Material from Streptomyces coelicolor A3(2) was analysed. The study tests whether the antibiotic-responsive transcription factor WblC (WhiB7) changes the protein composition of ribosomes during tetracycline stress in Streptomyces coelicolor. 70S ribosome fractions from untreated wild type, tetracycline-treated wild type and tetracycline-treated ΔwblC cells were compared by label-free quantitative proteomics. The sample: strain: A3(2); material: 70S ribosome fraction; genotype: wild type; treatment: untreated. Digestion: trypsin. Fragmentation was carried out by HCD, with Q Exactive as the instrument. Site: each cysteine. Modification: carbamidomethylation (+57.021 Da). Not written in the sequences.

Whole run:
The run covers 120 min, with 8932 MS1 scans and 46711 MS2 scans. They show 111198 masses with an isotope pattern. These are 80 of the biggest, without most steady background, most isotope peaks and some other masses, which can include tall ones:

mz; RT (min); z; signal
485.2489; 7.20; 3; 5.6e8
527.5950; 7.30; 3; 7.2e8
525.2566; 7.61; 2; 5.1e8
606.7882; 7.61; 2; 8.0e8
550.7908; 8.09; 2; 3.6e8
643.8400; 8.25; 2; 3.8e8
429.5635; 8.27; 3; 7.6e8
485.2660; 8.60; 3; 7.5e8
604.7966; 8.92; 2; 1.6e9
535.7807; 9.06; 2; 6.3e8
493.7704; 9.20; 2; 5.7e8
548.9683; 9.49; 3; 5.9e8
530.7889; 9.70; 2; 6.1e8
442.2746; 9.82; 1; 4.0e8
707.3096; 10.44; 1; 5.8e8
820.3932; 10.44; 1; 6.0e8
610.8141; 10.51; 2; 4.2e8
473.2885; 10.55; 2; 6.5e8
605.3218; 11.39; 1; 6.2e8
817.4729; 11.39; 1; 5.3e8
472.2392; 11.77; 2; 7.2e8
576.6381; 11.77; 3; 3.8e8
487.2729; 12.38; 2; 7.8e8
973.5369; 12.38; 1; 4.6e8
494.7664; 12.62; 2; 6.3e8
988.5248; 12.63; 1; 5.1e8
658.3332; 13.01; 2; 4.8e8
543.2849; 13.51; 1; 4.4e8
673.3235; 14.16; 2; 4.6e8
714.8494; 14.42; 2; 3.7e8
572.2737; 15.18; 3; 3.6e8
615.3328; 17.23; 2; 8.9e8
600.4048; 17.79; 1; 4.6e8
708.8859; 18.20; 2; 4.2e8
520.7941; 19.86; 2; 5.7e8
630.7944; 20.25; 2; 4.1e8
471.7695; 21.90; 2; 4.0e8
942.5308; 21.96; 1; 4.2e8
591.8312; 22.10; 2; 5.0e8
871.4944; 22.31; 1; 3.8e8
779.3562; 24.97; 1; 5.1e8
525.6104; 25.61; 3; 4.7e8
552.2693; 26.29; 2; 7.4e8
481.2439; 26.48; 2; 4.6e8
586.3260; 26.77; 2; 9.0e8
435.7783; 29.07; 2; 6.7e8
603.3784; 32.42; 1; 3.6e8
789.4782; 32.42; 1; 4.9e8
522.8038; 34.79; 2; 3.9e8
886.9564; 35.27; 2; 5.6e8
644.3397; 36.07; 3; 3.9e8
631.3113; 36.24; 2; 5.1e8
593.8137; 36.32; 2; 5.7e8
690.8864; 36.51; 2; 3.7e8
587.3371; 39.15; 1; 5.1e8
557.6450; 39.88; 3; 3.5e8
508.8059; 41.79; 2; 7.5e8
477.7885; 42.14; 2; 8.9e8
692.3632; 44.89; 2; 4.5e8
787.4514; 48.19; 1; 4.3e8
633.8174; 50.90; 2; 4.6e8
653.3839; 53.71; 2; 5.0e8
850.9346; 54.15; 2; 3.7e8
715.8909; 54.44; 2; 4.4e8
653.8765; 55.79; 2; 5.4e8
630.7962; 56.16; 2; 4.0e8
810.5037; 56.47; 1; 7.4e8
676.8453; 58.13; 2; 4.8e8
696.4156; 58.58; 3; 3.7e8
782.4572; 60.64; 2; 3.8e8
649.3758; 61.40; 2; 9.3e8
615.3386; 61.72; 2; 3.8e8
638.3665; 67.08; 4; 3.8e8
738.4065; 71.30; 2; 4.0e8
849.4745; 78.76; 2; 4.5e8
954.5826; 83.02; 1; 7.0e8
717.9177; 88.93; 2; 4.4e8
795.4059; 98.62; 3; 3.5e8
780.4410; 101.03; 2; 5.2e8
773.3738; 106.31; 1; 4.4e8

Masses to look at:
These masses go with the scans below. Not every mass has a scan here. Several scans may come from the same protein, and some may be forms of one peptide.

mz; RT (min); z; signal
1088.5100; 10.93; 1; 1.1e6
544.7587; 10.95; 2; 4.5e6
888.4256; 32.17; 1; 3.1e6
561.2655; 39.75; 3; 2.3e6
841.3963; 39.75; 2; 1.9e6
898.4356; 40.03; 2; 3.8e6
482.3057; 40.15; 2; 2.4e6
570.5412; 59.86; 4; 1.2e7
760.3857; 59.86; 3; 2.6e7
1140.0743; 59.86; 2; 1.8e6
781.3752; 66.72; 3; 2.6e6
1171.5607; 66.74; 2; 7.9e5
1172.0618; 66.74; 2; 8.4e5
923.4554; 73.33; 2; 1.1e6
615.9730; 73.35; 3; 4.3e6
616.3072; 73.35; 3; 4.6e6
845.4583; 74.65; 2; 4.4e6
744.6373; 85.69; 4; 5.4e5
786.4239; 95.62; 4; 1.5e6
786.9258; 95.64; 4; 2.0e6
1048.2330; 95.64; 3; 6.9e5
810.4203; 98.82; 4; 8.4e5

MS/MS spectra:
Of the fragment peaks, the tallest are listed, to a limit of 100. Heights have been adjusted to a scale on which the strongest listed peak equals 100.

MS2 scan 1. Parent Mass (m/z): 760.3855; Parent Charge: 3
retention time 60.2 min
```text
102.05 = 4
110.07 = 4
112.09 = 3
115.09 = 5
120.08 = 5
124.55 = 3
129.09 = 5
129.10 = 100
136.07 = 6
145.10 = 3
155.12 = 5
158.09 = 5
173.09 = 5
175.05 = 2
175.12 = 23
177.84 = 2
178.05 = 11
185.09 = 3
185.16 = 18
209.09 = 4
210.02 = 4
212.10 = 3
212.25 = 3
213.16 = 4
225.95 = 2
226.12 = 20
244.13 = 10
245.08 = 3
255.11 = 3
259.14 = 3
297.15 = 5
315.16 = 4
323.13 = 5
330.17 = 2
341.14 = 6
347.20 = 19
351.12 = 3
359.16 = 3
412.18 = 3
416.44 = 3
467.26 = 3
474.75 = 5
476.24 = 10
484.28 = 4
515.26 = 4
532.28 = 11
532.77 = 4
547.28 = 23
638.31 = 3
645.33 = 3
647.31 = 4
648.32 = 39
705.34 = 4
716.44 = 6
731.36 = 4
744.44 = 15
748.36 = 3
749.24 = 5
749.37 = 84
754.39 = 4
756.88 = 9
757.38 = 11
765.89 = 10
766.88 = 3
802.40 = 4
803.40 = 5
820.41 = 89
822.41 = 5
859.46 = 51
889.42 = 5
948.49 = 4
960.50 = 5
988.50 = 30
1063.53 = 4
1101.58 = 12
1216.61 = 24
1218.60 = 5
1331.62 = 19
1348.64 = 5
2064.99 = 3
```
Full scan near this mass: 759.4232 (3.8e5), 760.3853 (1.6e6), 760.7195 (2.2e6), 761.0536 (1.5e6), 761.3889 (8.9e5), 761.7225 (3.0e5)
What each peak is:
y8 820.41
y7 749.37
b7 859.46
y6 648.32
b8 988.50
b10 1216.61
y1 175.12
y5 547.28
b11 1331.62
y3 347.20
a2 185.16
b6 744.44
b9 1101.58
b13-NH3^2 757.38
b13^2 765.89
internal-DK 244.13
y4 476.24
b13-H2O^2 756.88
a6 716.44
y9^2 474.75
immonium F 120.08
y16-H2O^2 889.42
internal-AT 173.09
y1-NH3 158.09
b4 484.28
y8-H2O 802.40
internal-DKA 315.16
y7-H2O 731.36
b2 213.16
precursor-H2O^3 754.39
y10 1063.53
immonium E 102.05
b4-NH3 467.26
y2-NH3 259.14
internal-DE 245.08
immonium R-NH3 112.09
internal-AT-CO 145.10
y3-NH3 330.17
Assignment: VIDRFLDELDDKATTAEATR
Chance of being right: 99%
Competing matches: none
Source protein: ATP synthase subunit b (atpF, Q9K4D7)

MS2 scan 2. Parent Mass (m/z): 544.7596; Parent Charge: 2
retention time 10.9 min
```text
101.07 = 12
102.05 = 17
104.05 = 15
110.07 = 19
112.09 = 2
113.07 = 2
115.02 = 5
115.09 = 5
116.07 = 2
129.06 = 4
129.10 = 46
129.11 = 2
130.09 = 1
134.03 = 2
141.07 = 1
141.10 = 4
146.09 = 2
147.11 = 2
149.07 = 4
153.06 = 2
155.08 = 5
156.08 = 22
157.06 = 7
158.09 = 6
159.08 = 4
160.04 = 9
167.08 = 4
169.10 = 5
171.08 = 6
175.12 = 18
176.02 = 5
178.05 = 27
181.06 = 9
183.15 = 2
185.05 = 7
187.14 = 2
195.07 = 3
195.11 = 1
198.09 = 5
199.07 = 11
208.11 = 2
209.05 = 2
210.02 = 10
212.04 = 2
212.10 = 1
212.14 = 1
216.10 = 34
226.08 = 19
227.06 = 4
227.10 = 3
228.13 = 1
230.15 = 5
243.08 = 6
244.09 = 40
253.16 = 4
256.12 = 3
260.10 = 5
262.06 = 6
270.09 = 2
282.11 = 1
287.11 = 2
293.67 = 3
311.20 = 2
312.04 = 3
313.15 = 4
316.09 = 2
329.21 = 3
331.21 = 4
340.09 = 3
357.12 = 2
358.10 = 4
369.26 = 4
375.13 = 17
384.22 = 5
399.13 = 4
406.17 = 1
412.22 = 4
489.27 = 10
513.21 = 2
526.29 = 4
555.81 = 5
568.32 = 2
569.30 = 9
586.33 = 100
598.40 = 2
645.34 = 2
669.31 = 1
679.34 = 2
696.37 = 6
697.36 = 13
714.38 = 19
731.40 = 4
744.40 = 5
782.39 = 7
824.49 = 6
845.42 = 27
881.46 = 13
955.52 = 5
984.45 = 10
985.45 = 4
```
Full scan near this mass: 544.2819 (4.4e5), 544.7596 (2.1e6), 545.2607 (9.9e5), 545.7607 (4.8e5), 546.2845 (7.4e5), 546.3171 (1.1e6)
What each peak is:
y6 586.33
b2 244.09
a2 216.10
y8 845.42
b2-H2O 226.08
y7 714.38
y1 175.12
immonium E 102.05
b3 375.13
immonium M 104.05
y7-NH3 697.36
immonium Q 101.07
y5 489.27
y6-NH3 569.30
y1-NH3 158.09
y7-H2O 696.37
internal-PG 155.08
internal-MQ 260.10
b3-NH3 358.10
y3 331.21
internal-PGTG 313.15
b2-NH3 227.06
internal-GT 159.08
internal-PGTGV 412.22
y6^2 293.67
internal-PGT 256.12
y6-H2O 568.32
b3-H2O 357.12
immonium R 129.11
immonium R-NH3 112.09
internal-GT-H2O 141.07
Assignment: NEMQPGTGVR
Chance of being right: 99%
Competing matches: none
Source protein: Secreted protein (SCO1517, Q9L292)

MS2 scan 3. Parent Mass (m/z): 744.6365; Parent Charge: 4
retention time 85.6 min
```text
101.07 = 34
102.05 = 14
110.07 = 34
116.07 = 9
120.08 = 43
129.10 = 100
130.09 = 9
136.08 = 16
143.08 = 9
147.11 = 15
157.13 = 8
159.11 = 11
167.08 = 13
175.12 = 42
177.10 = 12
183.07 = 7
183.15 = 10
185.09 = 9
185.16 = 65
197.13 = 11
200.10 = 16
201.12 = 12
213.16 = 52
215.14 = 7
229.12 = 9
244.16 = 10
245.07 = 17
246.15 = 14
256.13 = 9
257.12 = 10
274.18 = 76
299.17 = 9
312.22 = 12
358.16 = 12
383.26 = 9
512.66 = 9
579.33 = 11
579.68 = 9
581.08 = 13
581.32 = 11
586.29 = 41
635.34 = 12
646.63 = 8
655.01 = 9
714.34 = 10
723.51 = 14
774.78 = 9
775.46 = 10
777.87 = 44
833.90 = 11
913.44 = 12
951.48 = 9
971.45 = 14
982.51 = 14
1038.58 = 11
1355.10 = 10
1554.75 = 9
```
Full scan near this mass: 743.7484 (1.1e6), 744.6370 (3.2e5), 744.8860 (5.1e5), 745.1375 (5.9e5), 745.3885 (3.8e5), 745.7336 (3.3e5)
What each peak is:
y2 274.18
a2 185.16
b2 213.16
y15^2 777.87
y1 175.12
immonium H 110.07
immonium Q 101.07
immonium E 102.05
y9 971.45
internal-LDE 358.16
b3 312.22
b10 1038.58
internal-AQG 257.12
y6 714.34
y15 1554.75
b4 383.26
internal-PSA 256.13
internal-VAQ 299.17
Assignment: VLVAQGLLDELAAQPSAAEKEAGHTSDVR
Chance of being right: 90%
Competing matches: none
Source protein: Lipoprotein (SCO4905, Q9AK21)

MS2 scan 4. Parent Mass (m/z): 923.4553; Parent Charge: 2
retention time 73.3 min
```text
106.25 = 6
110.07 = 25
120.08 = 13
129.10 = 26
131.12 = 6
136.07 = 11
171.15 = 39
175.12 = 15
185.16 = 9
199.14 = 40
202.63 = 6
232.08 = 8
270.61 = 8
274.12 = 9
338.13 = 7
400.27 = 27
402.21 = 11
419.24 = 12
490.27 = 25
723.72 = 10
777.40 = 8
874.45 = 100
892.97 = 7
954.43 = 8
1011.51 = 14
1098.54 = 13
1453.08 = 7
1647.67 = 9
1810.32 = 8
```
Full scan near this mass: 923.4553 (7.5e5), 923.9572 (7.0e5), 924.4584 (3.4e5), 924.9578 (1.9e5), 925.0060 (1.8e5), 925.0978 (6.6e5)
What each peak is:
y7 874.45
b2 199.14
a2 171.15
y4 490.27
immonium H 110.07
y1 175.12
y8 1011.51
immonium F 120.08
y9 1098.54
y3 419.24
y3-NH3 402.21
internal-IC 274.12
y6 777.40
b8-H2O 954.43
Assignment: VVICEFSHPTWAPFR
Chance of being right: 99%
Competing matches: none
Source protein: Demethylmenaquinone methyltransferase (menG, Q9XAP8)

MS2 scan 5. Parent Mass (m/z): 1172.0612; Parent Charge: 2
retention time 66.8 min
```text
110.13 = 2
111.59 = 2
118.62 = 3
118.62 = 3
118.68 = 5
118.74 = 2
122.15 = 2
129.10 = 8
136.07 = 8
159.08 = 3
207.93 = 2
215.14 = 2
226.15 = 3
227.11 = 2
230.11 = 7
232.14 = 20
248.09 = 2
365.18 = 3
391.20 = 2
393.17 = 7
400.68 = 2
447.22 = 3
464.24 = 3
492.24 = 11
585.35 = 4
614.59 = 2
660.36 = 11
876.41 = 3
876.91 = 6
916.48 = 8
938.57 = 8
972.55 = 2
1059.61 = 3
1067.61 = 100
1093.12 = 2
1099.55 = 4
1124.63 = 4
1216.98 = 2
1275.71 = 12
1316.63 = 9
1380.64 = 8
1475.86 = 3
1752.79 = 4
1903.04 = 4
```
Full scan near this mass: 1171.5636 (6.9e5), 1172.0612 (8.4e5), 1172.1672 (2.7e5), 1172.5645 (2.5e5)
What each peak is:
b5 492.24
immonium Y 136.07
b4 393.17
b3 230.11
y15^2 iso1 876.91
y15^2 876.41
a5 464.24
a4 365.18
b2 159.08
Assignment: TGAYVVPCDFSQGMLQVGKER picked at isotope +1
Chance of being right: 60%
Competing matches: other (40%)
Source protein: Demethylmenaquinone methyltransferase (menG, Q9XAP8), if the peptide is right

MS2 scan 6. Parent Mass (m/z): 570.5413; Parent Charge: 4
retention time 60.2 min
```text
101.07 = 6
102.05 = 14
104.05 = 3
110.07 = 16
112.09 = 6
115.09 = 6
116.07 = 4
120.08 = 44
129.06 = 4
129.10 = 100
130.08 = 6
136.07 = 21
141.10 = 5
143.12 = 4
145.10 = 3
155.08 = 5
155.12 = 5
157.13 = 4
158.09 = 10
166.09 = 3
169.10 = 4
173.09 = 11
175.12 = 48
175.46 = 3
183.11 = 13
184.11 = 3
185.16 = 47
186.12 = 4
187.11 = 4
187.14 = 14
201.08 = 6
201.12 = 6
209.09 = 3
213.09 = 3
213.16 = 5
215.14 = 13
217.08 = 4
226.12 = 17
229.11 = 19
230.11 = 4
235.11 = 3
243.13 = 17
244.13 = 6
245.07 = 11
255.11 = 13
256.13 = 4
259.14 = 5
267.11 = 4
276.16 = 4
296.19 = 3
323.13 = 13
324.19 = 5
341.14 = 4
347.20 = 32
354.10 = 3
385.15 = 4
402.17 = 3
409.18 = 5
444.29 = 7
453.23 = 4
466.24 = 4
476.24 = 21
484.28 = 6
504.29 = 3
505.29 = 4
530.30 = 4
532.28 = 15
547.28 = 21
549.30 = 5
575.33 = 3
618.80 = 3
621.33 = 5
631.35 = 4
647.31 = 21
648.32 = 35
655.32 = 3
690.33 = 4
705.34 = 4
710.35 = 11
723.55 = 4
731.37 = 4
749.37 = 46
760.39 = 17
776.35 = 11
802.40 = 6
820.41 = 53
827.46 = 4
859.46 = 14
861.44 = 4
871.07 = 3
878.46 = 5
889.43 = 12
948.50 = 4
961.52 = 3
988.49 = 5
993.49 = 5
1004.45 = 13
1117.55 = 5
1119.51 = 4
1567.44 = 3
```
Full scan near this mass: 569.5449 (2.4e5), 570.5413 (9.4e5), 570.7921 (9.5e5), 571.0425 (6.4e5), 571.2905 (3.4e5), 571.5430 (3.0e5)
Same neutral mass as scan 1, at another charge and at about the same time. Shared peaks include scan 1's b8, y1, y3, y4, y5, y6, y7 and y8.
What each peak is:
y8 820.41
y1 175.12
a2 185.16
y7 749.37
immonium F 120.08
y6 648.32
y3 347.20
y5 547.28
y4 476.24
internal-ID 229.11
internal-EL 243.13
internal-IDRF 532.28
b7 859.46
immonium E 102.05
internal-EL-CO 215.14
y16-H2O^2 889.43
internal-AT 173.09
internal-DE 245.07
y1-NH3 158.09
y8-H2O 802.40
internal-DK 244.13
internal-AE 201.08
immonium R-NH3 112.09
b4 484.28
internal-ID-CO 201.12
internal-AT-H2O 155.08
b8 988.49
b2 213.16
y2-NH3 259.14
b18-H2O^2 993.49
y9 948.50
y2 276.16
internal-DE-CO 217.08
y4-NH3^2 230.11
y9-NH3^2 466.24
y7-H2O 731.37
b5 631.35
internal-AT-CO 145.10
Assignment: VIDRFLDELDDKATTAEATR
Chance of being right: 99%
Competing matches: none
Source protein: ATP synthase subunit b (atpF, Q9K4D7)

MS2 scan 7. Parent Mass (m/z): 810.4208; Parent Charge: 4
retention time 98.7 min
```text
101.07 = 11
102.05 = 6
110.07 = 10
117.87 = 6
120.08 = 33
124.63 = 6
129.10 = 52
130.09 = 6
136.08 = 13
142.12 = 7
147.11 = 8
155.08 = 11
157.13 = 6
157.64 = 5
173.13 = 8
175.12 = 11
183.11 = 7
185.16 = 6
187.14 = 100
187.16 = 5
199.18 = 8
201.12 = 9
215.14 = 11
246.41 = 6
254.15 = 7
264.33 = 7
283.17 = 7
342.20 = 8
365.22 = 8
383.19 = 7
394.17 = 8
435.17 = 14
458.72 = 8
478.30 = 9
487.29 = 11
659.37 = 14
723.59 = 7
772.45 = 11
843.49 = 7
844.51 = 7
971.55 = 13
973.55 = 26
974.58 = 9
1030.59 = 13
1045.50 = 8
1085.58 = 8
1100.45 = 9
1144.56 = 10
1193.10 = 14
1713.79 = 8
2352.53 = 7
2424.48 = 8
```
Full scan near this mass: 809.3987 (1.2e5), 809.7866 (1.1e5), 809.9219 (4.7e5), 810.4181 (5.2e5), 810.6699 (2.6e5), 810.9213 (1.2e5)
What each peak is:
a2 187.14
y1-H2O 129.10
immonium F 120.08
y10 1030.59
immonium Y 136.08
y9^2 487.29
b2 215.14
y2-NH3 201.12
y4 478.30
internal-LLD 342.20
y3 365.22
y1 147.11
y3^2 183.11
internal-PGVE 383.19
b3-H2O 254.15
immonium E 102.05
y1-NH3 130.09
Assignment: TIGGMYATVKEVNDDTVLLDAGPGVELLFAK picked at isotope +2
Chance of being right: 55%
Competing matches: other (45%)
Source protein: Secreted protein (SCO1517, Q9L292), if the peptide is right

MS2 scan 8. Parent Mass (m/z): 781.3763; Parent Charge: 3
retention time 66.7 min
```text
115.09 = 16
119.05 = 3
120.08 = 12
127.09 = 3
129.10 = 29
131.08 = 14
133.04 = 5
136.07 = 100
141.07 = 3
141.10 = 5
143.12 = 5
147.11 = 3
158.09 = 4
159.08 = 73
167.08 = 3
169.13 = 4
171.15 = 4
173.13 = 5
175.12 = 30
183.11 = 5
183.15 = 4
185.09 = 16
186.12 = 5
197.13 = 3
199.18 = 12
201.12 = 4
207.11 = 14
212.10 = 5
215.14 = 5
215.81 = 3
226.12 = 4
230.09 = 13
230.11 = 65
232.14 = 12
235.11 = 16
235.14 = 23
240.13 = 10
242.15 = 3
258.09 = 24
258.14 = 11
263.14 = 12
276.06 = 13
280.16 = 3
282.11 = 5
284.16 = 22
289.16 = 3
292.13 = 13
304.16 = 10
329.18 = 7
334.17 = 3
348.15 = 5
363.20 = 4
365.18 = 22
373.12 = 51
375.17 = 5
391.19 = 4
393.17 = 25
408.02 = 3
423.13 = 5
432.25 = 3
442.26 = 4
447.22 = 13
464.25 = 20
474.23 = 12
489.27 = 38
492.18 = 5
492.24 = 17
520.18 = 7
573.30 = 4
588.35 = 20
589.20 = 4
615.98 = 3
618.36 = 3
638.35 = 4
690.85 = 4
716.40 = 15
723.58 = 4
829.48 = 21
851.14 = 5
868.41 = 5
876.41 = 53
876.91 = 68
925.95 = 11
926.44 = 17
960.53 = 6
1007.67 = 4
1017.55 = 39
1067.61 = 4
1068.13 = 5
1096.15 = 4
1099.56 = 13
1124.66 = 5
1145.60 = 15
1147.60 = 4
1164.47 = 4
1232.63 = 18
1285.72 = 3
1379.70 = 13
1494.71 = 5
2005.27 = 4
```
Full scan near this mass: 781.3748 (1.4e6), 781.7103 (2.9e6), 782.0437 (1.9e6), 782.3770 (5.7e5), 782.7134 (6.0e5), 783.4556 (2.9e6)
What each peak is:
immonium Y 136.07
b2 159.08
y15^2 iso1 876.91
b3 230.11
y15^2 876.41
internal-PCD 373.12
y9 1017.55
y4 489.27
y1 175.12
b4 393.17
internal-PC 258.09
internal-YV-CO 235.14
a4 365.18
y7 829.48
a5 464.25
y5 588.35
y11 1232.63
y16^2 iso1 926.44
b5 492.24
internal-AY 235.11
y10 1145.60
y6 716.40
internal-AY-CO 207.11
a2 131.08
internal-GAY 292.13
y12 1379.70
internal-PC-CO 230.09
internal-CD 276.06
immonium F 120.08
b5-H2O 474.23
internal-YV 263.14
internal-KE 258.14
y16^2 925.95
y2 304.16
internal-KE-H2O 240.13
internal-PCDF 520.18
y8 960.53
y13 1494.71
internal-GK 186.12
b3-H2O 212.10
internal-CDF 423.13
immonium C(cam) 133.04
b4-H2O 375.17
internal-VP-CO 169.13
y1-NH3 158.09
y10^2 573.30
internal-GAYV 391.19
internal-LQ 242.15
internal-VP 197.13
b2-H2O 141.07
internal-AYV 334.17
y3 432.25
Assignment: TGAYVVPCDFSQGMLQVGKER
Chance of being right: 99%
Competing matches: none
Source protein: Demethylmenaquinone methyltransferase (menG, Q9XAP8)

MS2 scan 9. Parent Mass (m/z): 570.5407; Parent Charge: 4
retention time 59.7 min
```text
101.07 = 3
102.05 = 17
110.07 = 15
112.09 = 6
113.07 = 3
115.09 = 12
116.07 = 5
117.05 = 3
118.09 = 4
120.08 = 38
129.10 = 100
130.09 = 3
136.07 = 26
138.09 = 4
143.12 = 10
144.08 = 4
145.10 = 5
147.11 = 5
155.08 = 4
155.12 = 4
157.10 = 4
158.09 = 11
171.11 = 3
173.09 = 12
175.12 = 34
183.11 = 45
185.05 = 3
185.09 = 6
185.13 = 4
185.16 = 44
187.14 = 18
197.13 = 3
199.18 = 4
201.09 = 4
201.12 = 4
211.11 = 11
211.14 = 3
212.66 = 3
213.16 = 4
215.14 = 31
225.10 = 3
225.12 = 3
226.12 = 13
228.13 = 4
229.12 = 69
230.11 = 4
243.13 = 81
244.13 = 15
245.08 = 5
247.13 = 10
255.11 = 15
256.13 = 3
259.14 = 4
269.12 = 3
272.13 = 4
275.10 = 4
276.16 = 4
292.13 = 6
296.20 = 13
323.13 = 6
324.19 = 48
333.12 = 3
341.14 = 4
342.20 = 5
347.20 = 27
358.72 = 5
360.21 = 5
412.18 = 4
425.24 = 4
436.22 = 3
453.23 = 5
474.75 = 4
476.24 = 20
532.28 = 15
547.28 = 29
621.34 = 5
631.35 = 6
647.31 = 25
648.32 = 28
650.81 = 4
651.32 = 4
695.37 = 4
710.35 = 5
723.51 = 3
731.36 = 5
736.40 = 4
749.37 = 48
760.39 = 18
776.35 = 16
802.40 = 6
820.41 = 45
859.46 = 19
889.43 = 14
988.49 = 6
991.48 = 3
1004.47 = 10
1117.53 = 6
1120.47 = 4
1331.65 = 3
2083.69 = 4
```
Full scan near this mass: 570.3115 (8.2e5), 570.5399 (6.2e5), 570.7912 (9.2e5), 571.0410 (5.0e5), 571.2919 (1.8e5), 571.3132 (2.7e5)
Same neutral mass as scan 1, at another charge. Recurring here: that scan's y1, y3, y4, y5, y6, y7, y8 and y9^2.
What each peak is:
y7 749.37
y8 820.41
a2 185.16
immonium F 120.08
y1 175.12
y5 547.28
y6 648.32
y3 347.20
y4 476.24
b7 859.46
immonium E 102.05
internal-IDRF 532.28
y16-H2O^2 889.43
y1-NH3 158.09
y8-H2O 802.40
immonium R-NH3 112.09
b8 988.49
b5 631.35
y7-H2O 731.36
b2 213.16
y4-NH3^2 230.11
y9^2 474.75
y2-NH3 259.14
y17^3 651.32
y2 276.16
b11 1331.65
Assignment: VIDRFLDELDDKATTAEATR
Chance of being right: 99%
Competing matches: none
Source protein: ATP synthase subunit b (atpF, Q9K4D7)

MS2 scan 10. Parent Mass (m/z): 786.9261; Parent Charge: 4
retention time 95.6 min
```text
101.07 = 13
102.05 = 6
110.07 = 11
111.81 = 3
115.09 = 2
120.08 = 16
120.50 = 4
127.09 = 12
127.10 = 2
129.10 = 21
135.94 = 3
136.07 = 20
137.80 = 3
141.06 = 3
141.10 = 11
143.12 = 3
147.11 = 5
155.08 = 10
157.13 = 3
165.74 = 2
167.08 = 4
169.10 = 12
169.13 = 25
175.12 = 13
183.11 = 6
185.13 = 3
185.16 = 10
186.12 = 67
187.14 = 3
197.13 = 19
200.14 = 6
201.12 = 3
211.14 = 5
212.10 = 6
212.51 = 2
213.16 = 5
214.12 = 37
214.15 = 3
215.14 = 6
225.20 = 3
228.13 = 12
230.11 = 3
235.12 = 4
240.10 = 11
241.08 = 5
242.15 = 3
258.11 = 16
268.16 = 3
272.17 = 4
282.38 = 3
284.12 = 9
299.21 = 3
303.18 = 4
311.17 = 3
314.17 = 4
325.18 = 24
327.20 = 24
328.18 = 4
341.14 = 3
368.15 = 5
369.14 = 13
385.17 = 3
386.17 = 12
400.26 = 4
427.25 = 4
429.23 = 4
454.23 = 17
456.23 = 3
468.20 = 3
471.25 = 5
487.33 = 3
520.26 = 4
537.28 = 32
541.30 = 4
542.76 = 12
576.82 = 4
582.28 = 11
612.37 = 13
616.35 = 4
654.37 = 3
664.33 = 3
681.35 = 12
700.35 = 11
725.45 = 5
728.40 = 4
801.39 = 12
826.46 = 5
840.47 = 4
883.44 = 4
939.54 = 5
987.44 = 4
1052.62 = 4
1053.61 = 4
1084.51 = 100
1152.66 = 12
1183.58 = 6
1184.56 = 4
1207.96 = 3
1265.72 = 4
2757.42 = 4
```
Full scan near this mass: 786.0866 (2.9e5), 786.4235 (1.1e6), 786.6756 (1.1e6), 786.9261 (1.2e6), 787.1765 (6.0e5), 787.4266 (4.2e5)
What each peak is:
y10 1084.51
a2 186.12
b2 214.12
y5 537.28
internal-PV-CO 169.13
b3 327.20
internal-PVQ 325.18
immonium Y 136.07
internal-PV 197.13
internal-PVQE 454.23
internal-QE 258.11
immonium Q 101.07
y1 175.12
b11 1152.66
internal-PG-CO 127.09
y10^2 542.76
y7 801.39
internal-PVQEQV 681.35
internal-VQ 228.13
internal-QEQ 386.17
internal-QE-H2O 240.10
immonium H 110.07
internal-PVQEQ 582.28
y6 700.35
internal-VL-CO 185.16
internal-PG 155.08
internal-PGE 284.12
internal-VQ-CO 200.14
immonium E 102.05
y11 1183.58
internal-VL 213.16
internal-LP 211.14
internal-QEQ-H2O 368.15
internal-LEA 314.17
b5 541.30
y3 303.18
b11^2 576.82
internal-LVD 328.18
b12 1265.72
internal-PH 235.12
y5-NH3 520.26
internal-VLVD 427.25
a3 299.21
b6 654.37
internal-QE-CO 230.11
internal-PGET 385.17
internal-AI-CO 157.13
internal-AI 185.13
Assignment: NVLVDIGKLEAILPVQEQVPGETYPHGAR picked at isotope +2
Chance of being right: 90%
Competing matches: none
Source protein: Transcription termination/antitermination protein NusA (nusA, Q9KYR1)

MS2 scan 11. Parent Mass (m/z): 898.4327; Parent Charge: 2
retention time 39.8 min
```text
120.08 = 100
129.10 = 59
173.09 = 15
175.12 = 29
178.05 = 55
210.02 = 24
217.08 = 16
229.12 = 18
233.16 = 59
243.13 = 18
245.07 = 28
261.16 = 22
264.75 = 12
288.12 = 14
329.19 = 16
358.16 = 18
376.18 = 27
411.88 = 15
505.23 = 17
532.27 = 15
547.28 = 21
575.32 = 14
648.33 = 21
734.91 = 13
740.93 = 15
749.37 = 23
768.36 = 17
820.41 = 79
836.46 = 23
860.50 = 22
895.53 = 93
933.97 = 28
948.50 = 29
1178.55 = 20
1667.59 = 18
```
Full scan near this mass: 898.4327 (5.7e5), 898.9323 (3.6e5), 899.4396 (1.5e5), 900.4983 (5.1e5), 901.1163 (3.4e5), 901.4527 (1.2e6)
Against scan 9, the neutral mass is about 483.28 Da lighter. Recurring here: scan 9's y1, y5, y7 and y8. Shifted by that mass: scan 9's b7 to 376.18 (b3 here).
What each peak is:
immonium F 120.08
y8 820.41
a2 233.16
y1 175.12
y9 948.50
internal-DE 245.07
b3 376.18
y7 749.37
b2 261.16
y5 547.28
y11 1178.55
internal-LD 229.12
internal-LDE 358.16
internal-EL 243.13
y14^2 768.36
b4 505.23
internal-DE-CO 217.08
y3-H2O 329.19
internal-AT 173.09
y10^2 532.27
Assignment: FLDELDDKATTAEATR
Chance of being right: 99%
Competing matches: none
Source protein: ATP synthase subunit b (atpF, Q9K4D7)

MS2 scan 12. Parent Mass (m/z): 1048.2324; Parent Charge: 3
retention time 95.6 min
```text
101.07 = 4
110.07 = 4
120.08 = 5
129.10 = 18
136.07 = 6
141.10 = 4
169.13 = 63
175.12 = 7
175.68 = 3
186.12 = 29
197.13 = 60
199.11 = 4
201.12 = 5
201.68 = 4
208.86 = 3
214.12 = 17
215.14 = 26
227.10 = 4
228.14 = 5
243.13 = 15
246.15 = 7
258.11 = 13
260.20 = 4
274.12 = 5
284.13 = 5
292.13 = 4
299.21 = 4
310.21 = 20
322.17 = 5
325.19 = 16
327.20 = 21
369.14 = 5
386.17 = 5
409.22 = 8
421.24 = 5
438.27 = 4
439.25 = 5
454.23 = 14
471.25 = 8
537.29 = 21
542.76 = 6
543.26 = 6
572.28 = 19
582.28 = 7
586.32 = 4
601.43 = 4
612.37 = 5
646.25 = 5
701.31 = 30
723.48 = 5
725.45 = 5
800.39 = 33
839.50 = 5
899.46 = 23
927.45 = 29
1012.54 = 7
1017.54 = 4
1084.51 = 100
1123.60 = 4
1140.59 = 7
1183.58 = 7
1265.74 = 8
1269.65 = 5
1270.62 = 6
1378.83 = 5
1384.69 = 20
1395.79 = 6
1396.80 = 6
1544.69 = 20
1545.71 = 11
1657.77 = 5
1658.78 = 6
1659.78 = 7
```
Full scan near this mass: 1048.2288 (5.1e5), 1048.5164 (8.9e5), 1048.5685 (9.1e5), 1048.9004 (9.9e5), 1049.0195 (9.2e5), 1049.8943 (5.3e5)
What each peak is:
y10 1084.51
a2 186.12
b3 327.20
y5 537.29
internal-LPV 310.21
b2 214.12
internal-PVQ 325.19
internal-PVQE 454.23
b12 1265.74
y1 175.12
y2 246.15
internal-PVQEQ 582.28
y11 1183.58
immonium Y 136.07
y10^2 iso1 543.26
y10^2 542.76
b13 1378.83
b8 839.50
internal-QEQ 386.17
internal-PGE 284.13
a3 299.21
immonium Q 101.07
internal-LPVQ 438.27
immonium H 110.07
Assignment: NVLVDIGKLEAILPVQEQVPGETYPHGAR
Chance of being right: 90%
Competing matches: none
Source protein: Transcription termination/antitermination protein NusA (nusA, Q9KYR1)
Probable second peptide in the scan: EIPVICDEQLVVEYYAR, charge 2, m/z 1048.52; its peaks: b2 243.13, y3 409.22, b4 439.25, y4 572.28, y6 800.39, y7 899.46, y8 1012.54

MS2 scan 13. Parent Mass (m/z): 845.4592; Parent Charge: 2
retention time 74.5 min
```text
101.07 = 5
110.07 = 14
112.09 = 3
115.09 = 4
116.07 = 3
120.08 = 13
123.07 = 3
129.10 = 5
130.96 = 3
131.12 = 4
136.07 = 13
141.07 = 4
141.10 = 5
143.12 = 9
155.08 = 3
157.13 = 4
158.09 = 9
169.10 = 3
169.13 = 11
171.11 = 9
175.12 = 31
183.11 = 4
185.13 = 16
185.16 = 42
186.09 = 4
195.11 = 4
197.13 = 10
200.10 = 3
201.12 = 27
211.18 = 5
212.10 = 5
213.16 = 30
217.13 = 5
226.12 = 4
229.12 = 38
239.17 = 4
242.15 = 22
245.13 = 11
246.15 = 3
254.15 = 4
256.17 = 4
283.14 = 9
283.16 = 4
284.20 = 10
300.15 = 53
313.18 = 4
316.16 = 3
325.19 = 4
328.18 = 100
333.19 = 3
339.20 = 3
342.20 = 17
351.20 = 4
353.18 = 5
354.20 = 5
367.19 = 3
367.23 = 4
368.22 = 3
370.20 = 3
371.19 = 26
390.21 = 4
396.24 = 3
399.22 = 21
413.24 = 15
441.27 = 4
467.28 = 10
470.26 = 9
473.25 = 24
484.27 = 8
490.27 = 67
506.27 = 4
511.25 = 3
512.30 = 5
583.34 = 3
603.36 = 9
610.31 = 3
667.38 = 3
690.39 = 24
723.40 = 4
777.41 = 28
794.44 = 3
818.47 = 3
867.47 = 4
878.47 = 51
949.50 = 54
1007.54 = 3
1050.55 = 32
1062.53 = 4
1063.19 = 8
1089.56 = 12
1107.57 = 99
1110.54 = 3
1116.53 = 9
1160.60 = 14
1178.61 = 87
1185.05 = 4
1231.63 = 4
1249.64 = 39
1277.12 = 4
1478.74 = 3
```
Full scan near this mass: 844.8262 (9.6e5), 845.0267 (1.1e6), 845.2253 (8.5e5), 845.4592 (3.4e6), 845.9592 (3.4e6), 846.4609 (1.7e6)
What each peak is:
b3 328.18
y11 1107.57
y12 1178.61
y4 490.27
y9 949.50
internal-DLA 300.15
y8 878.47
a2 185.16
y13 1249.64
internal-LD 229.12
y10 1050.55
y1 175.12
b2 213.16
y7 777.41
internal-SL 201.12
internal-DLAA 371.19
y6 690.39
y4-NH3 473.25
internal-LDL 342.20
internal-LA 185.13
internal-LDLA 413.24
y12-H2O 1160.60
immonium F 120.08
y11-H2O 1089.56
internal-PF 245.13
y1-NH3 158.09
y5 603.36
b5 512.30
internal-PF-CO 217.13
b4 441.27
internal-SL-H2O 183.11
b8-H2O 723.40
y13-H2O 1231.63
internal-LAA 256.17
internal-LA-CO 157.13
internal-LAAG 313.18
internal-PFA 316.16
internal-AAG 200.10
immonium R-NH3 112.09
y2 246.15
b6 583.34
b9-H2O 794.44
Assignment: VLDLAAGTATSSLPFAR
Chance of being right: 99%
Competing matches: none
Source protein: Demethylmenaquinone methyltransferase (menG, Q9XAP8)

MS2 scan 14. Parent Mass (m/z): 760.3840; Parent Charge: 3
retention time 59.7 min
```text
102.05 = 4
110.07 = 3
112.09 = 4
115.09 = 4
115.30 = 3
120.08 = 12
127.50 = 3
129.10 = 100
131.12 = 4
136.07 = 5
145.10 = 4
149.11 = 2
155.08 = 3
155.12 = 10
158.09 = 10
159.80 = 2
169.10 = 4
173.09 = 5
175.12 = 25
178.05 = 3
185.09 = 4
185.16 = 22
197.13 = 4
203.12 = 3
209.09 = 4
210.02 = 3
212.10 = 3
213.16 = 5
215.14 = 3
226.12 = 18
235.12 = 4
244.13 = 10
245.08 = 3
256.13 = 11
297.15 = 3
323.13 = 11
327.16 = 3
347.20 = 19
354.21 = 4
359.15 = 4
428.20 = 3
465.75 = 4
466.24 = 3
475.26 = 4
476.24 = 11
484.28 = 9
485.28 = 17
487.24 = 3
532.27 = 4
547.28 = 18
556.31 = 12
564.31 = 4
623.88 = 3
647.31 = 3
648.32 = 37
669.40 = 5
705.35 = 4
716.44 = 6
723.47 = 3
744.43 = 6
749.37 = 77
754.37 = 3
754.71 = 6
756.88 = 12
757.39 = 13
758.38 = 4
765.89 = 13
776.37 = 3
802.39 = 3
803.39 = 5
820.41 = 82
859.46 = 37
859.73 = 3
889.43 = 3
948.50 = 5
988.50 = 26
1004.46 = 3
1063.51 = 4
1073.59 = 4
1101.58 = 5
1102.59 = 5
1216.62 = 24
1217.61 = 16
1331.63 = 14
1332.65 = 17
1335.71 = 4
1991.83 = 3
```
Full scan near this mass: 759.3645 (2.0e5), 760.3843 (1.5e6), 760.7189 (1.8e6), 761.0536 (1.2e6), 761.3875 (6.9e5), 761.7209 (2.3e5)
Same neutral mass as scan 9, at another charge and at about the same time. Recurring here: that scan's b11, y1, y3, y4, y5, y6, y7 and y8.
What each peak is:
y8 820.41
y7 749.37
y6 648.32
b7 859.46
b8 988.50
y1 175.12
b10 1216.62
a2 185.16
y3 347.20
y5 547.28
b11 1331.63
b13^2 765.89
b13-H2O^2 iso1 757.39
b13-H2O^2 756.88
immonium F 120.08
y4 476.24
y1-NH3 158.09
internal-DK 244.13
b4 484.28
a6 716.44
precursor-NH3^3 754.71
b6 744.43
internal-AT 173.09
b9 iso1 1102.59
y8-NH3 803.39
b2 213.16
y9 948.50
b9 1101.58
y10^2 532.27
y9-H2O^2 465.75
internal-AT-CO 145.10
a9 1073.59
immonium E 102.05
internal-DDK 359.15
immonium R-NH3 112.09
internal-AT-H2O 155.08
y8-H2O 802.39
precursor-H2O^3 754.37
y9-NH3^2 466.24
y16-H2O^2 889.43
internal-DE 245.08
Assignment: VIDRFLDELDDKATTAEATR
Chance of being right: 99%
Competing matches: none
Source protein: ATP synthase subunit b (atpF, Q9K4D7)

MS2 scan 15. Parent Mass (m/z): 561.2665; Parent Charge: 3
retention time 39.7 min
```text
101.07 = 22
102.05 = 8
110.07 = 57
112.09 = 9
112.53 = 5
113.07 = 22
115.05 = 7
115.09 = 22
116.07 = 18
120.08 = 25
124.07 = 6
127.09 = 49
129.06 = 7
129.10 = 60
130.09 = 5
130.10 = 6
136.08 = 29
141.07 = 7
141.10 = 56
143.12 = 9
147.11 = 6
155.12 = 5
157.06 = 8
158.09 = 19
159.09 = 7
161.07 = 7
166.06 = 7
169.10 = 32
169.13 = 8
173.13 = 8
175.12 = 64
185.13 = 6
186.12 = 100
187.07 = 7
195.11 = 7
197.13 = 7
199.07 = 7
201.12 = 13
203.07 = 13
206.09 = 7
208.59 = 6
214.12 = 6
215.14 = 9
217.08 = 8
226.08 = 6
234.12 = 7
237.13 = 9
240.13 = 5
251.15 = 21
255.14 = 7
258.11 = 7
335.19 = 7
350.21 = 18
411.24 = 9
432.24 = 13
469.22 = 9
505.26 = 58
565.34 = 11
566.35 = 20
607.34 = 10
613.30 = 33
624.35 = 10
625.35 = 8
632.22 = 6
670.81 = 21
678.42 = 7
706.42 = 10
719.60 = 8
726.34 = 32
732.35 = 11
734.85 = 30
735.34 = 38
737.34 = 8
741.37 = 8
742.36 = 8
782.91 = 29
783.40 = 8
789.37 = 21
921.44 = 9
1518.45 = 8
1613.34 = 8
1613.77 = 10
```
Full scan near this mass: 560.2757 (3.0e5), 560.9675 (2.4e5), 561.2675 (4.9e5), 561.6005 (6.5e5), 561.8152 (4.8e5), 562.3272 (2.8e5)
What each peak is:
a2 186.12
y1 175.12
y8^2 505.26
y10^2 613.30
y12-NH3^2 726.34
immonium Y 136.08
immonium Q 101.07
y11^2 670.81
y1-NH3 158.09
immonium R-NH3 112.09
y3 469.22
immonium E 102.05
y5-NH3 737.34
internal-DAA 258.11
b2 214.12
Assignment: NVQDTDAALREMYR
Chance of being right: 90%
Competing matches: none
Source protein: Demethylmenaquinone methyltransferase (menG, Q9XAP8)

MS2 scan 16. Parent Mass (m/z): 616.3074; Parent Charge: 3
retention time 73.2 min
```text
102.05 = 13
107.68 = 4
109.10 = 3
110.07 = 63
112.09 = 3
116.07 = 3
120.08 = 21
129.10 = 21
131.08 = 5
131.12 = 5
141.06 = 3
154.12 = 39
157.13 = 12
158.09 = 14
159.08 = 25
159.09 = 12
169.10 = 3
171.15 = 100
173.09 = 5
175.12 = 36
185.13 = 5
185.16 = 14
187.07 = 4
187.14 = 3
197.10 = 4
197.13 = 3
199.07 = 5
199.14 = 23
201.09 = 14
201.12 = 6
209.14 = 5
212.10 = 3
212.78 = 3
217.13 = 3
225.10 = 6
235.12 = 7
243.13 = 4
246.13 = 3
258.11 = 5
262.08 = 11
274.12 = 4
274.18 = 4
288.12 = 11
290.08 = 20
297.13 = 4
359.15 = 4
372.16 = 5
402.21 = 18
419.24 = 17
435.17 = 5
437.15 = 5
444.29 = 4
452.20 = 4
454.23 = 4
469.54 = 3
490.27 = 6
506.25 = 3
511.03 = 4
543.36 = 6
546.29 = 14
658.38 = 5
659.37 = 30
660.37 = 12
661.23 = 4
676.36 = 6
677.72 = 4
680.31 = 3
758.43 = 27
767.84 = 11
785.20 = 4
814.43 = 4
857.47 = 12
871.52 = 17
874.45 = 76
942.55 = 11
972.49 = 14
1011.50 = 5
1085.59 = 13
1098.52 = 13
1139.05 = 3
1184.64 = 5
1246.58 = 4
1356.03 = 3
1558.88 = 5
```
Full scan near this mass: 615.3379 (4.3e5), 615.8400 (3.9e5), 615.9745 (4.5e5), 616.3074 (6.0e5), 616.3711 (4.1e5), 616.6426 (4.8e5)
What each peak is:
a2 171.15
y7 874.45
immonium H 110.07
y1 175.12
b2 199.14
immonium F 120.08
y3-NH3 402.21
y3 419.24
y1-NH3 158.09
immonium E 102.05
immonium W 159.09
y12^2 767.84
internal-HP 235.12
y5 676.36
internal-SH 225.10
y4 490.27
internal-FSH 372.16
internal-SH-CO 197.10
internal-IC 274.12
y8^2 506.25
internal-IC-CO 246.13
internal-AP 169.10
immonium R-NH3 112.09
Assignment: VVICEFSHPTWAPFR picked at isotope +1
Chance of being right: 99%
Competing matches: none
Source protein: Demethylmenaquinone methyltransferase (menG, Q9XAP8)

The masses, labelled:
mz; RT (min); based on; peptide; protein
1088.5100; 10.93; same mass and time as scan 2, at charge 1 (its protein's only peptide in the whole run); NEMQPGTGVR; Secreted protein (Q9L292) (rests on one peptide)
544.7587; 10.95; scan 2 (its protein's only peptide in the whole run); NEMQPGTGVR; Secreted protein (Q9L292) (rests on one peptide)
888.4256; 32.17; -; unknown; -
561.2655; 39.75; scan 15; NVQDTDAALREMYR; menG
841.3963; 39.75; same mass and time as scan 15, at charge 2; NVQDTDAALREMYR; menG
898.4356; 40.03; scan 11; FLDELDDKATTAEATR; atpF
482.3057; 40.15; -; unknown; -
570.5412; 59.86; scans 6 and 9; VIDRFLDELDDKATTAEATR; atpF
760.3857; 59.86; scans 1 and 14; VIDRFLDELDDKATTAEATR; atpF
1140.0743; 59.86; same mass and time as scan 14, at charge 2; VIDRFLDELDDKATTAEATR; atpF
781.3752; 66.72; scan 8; TGAYVVPCDFSQGMLQVGKER; menG
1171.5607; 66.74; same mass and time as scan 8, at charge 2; TGAYVVPCDFSQGMLQVGKER; menG
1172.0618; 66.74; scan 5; TGAYVVPCDFSQGMLQVGKER picked at isotope +1 (uncertain); menG, if the peptide is right
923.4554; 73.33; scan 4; VVICEFSHPTWAPFR; menG
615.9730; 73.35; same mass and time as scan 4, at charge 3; VVICEFSHPTWAPFR; menG
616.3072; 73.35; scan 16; VVICEFSHPTWAPFR picked at isotope +1; menG
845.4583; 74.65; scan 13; VLDLAAGTATSSLPFAR; menG
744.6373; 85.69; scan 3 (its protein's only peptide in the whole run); VLVAQGLLDELAAQPSAAEKEAGHTSDVR; Lipoprotein (Q9AK21) (rests on one peptide)
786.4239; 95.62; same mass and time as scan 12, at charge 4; NVLVDIGKLEAILPVQEQVPGETYPHGAR; nusA
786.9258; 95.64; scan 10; NVLVDIGKLEAILPVQEQVPGETYPHGAR picked at isotope +2; nusA
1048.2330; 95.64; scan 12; NVLVDIGKLEAILPVQEQVPGETYPHGAR; nusA
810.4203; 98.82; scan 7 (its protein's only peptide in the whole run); TIGGMYATVKEVNDDTVLLDAGPGVELLFAK picked at isotope +2 (uncertain); Secreted protein (Q9L292), if the peptide is right (rests on one peptide)

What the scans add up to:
- Scans 1, 6, 9, 11 and 14: 2 peptides of ATP synthase subunit b (atpF, Q9K4D7). These scans cover residues 165-184 of its 184 residues.
- Scans 4, 8, 13, 15 and 16: 4 peptides of Demethylmenaquinone methyltransferase (menG, Q9XAP8). These scans cover residues 55-92, 124-137 and 145-159 of its 231 residues. Scan 5 may belong here too.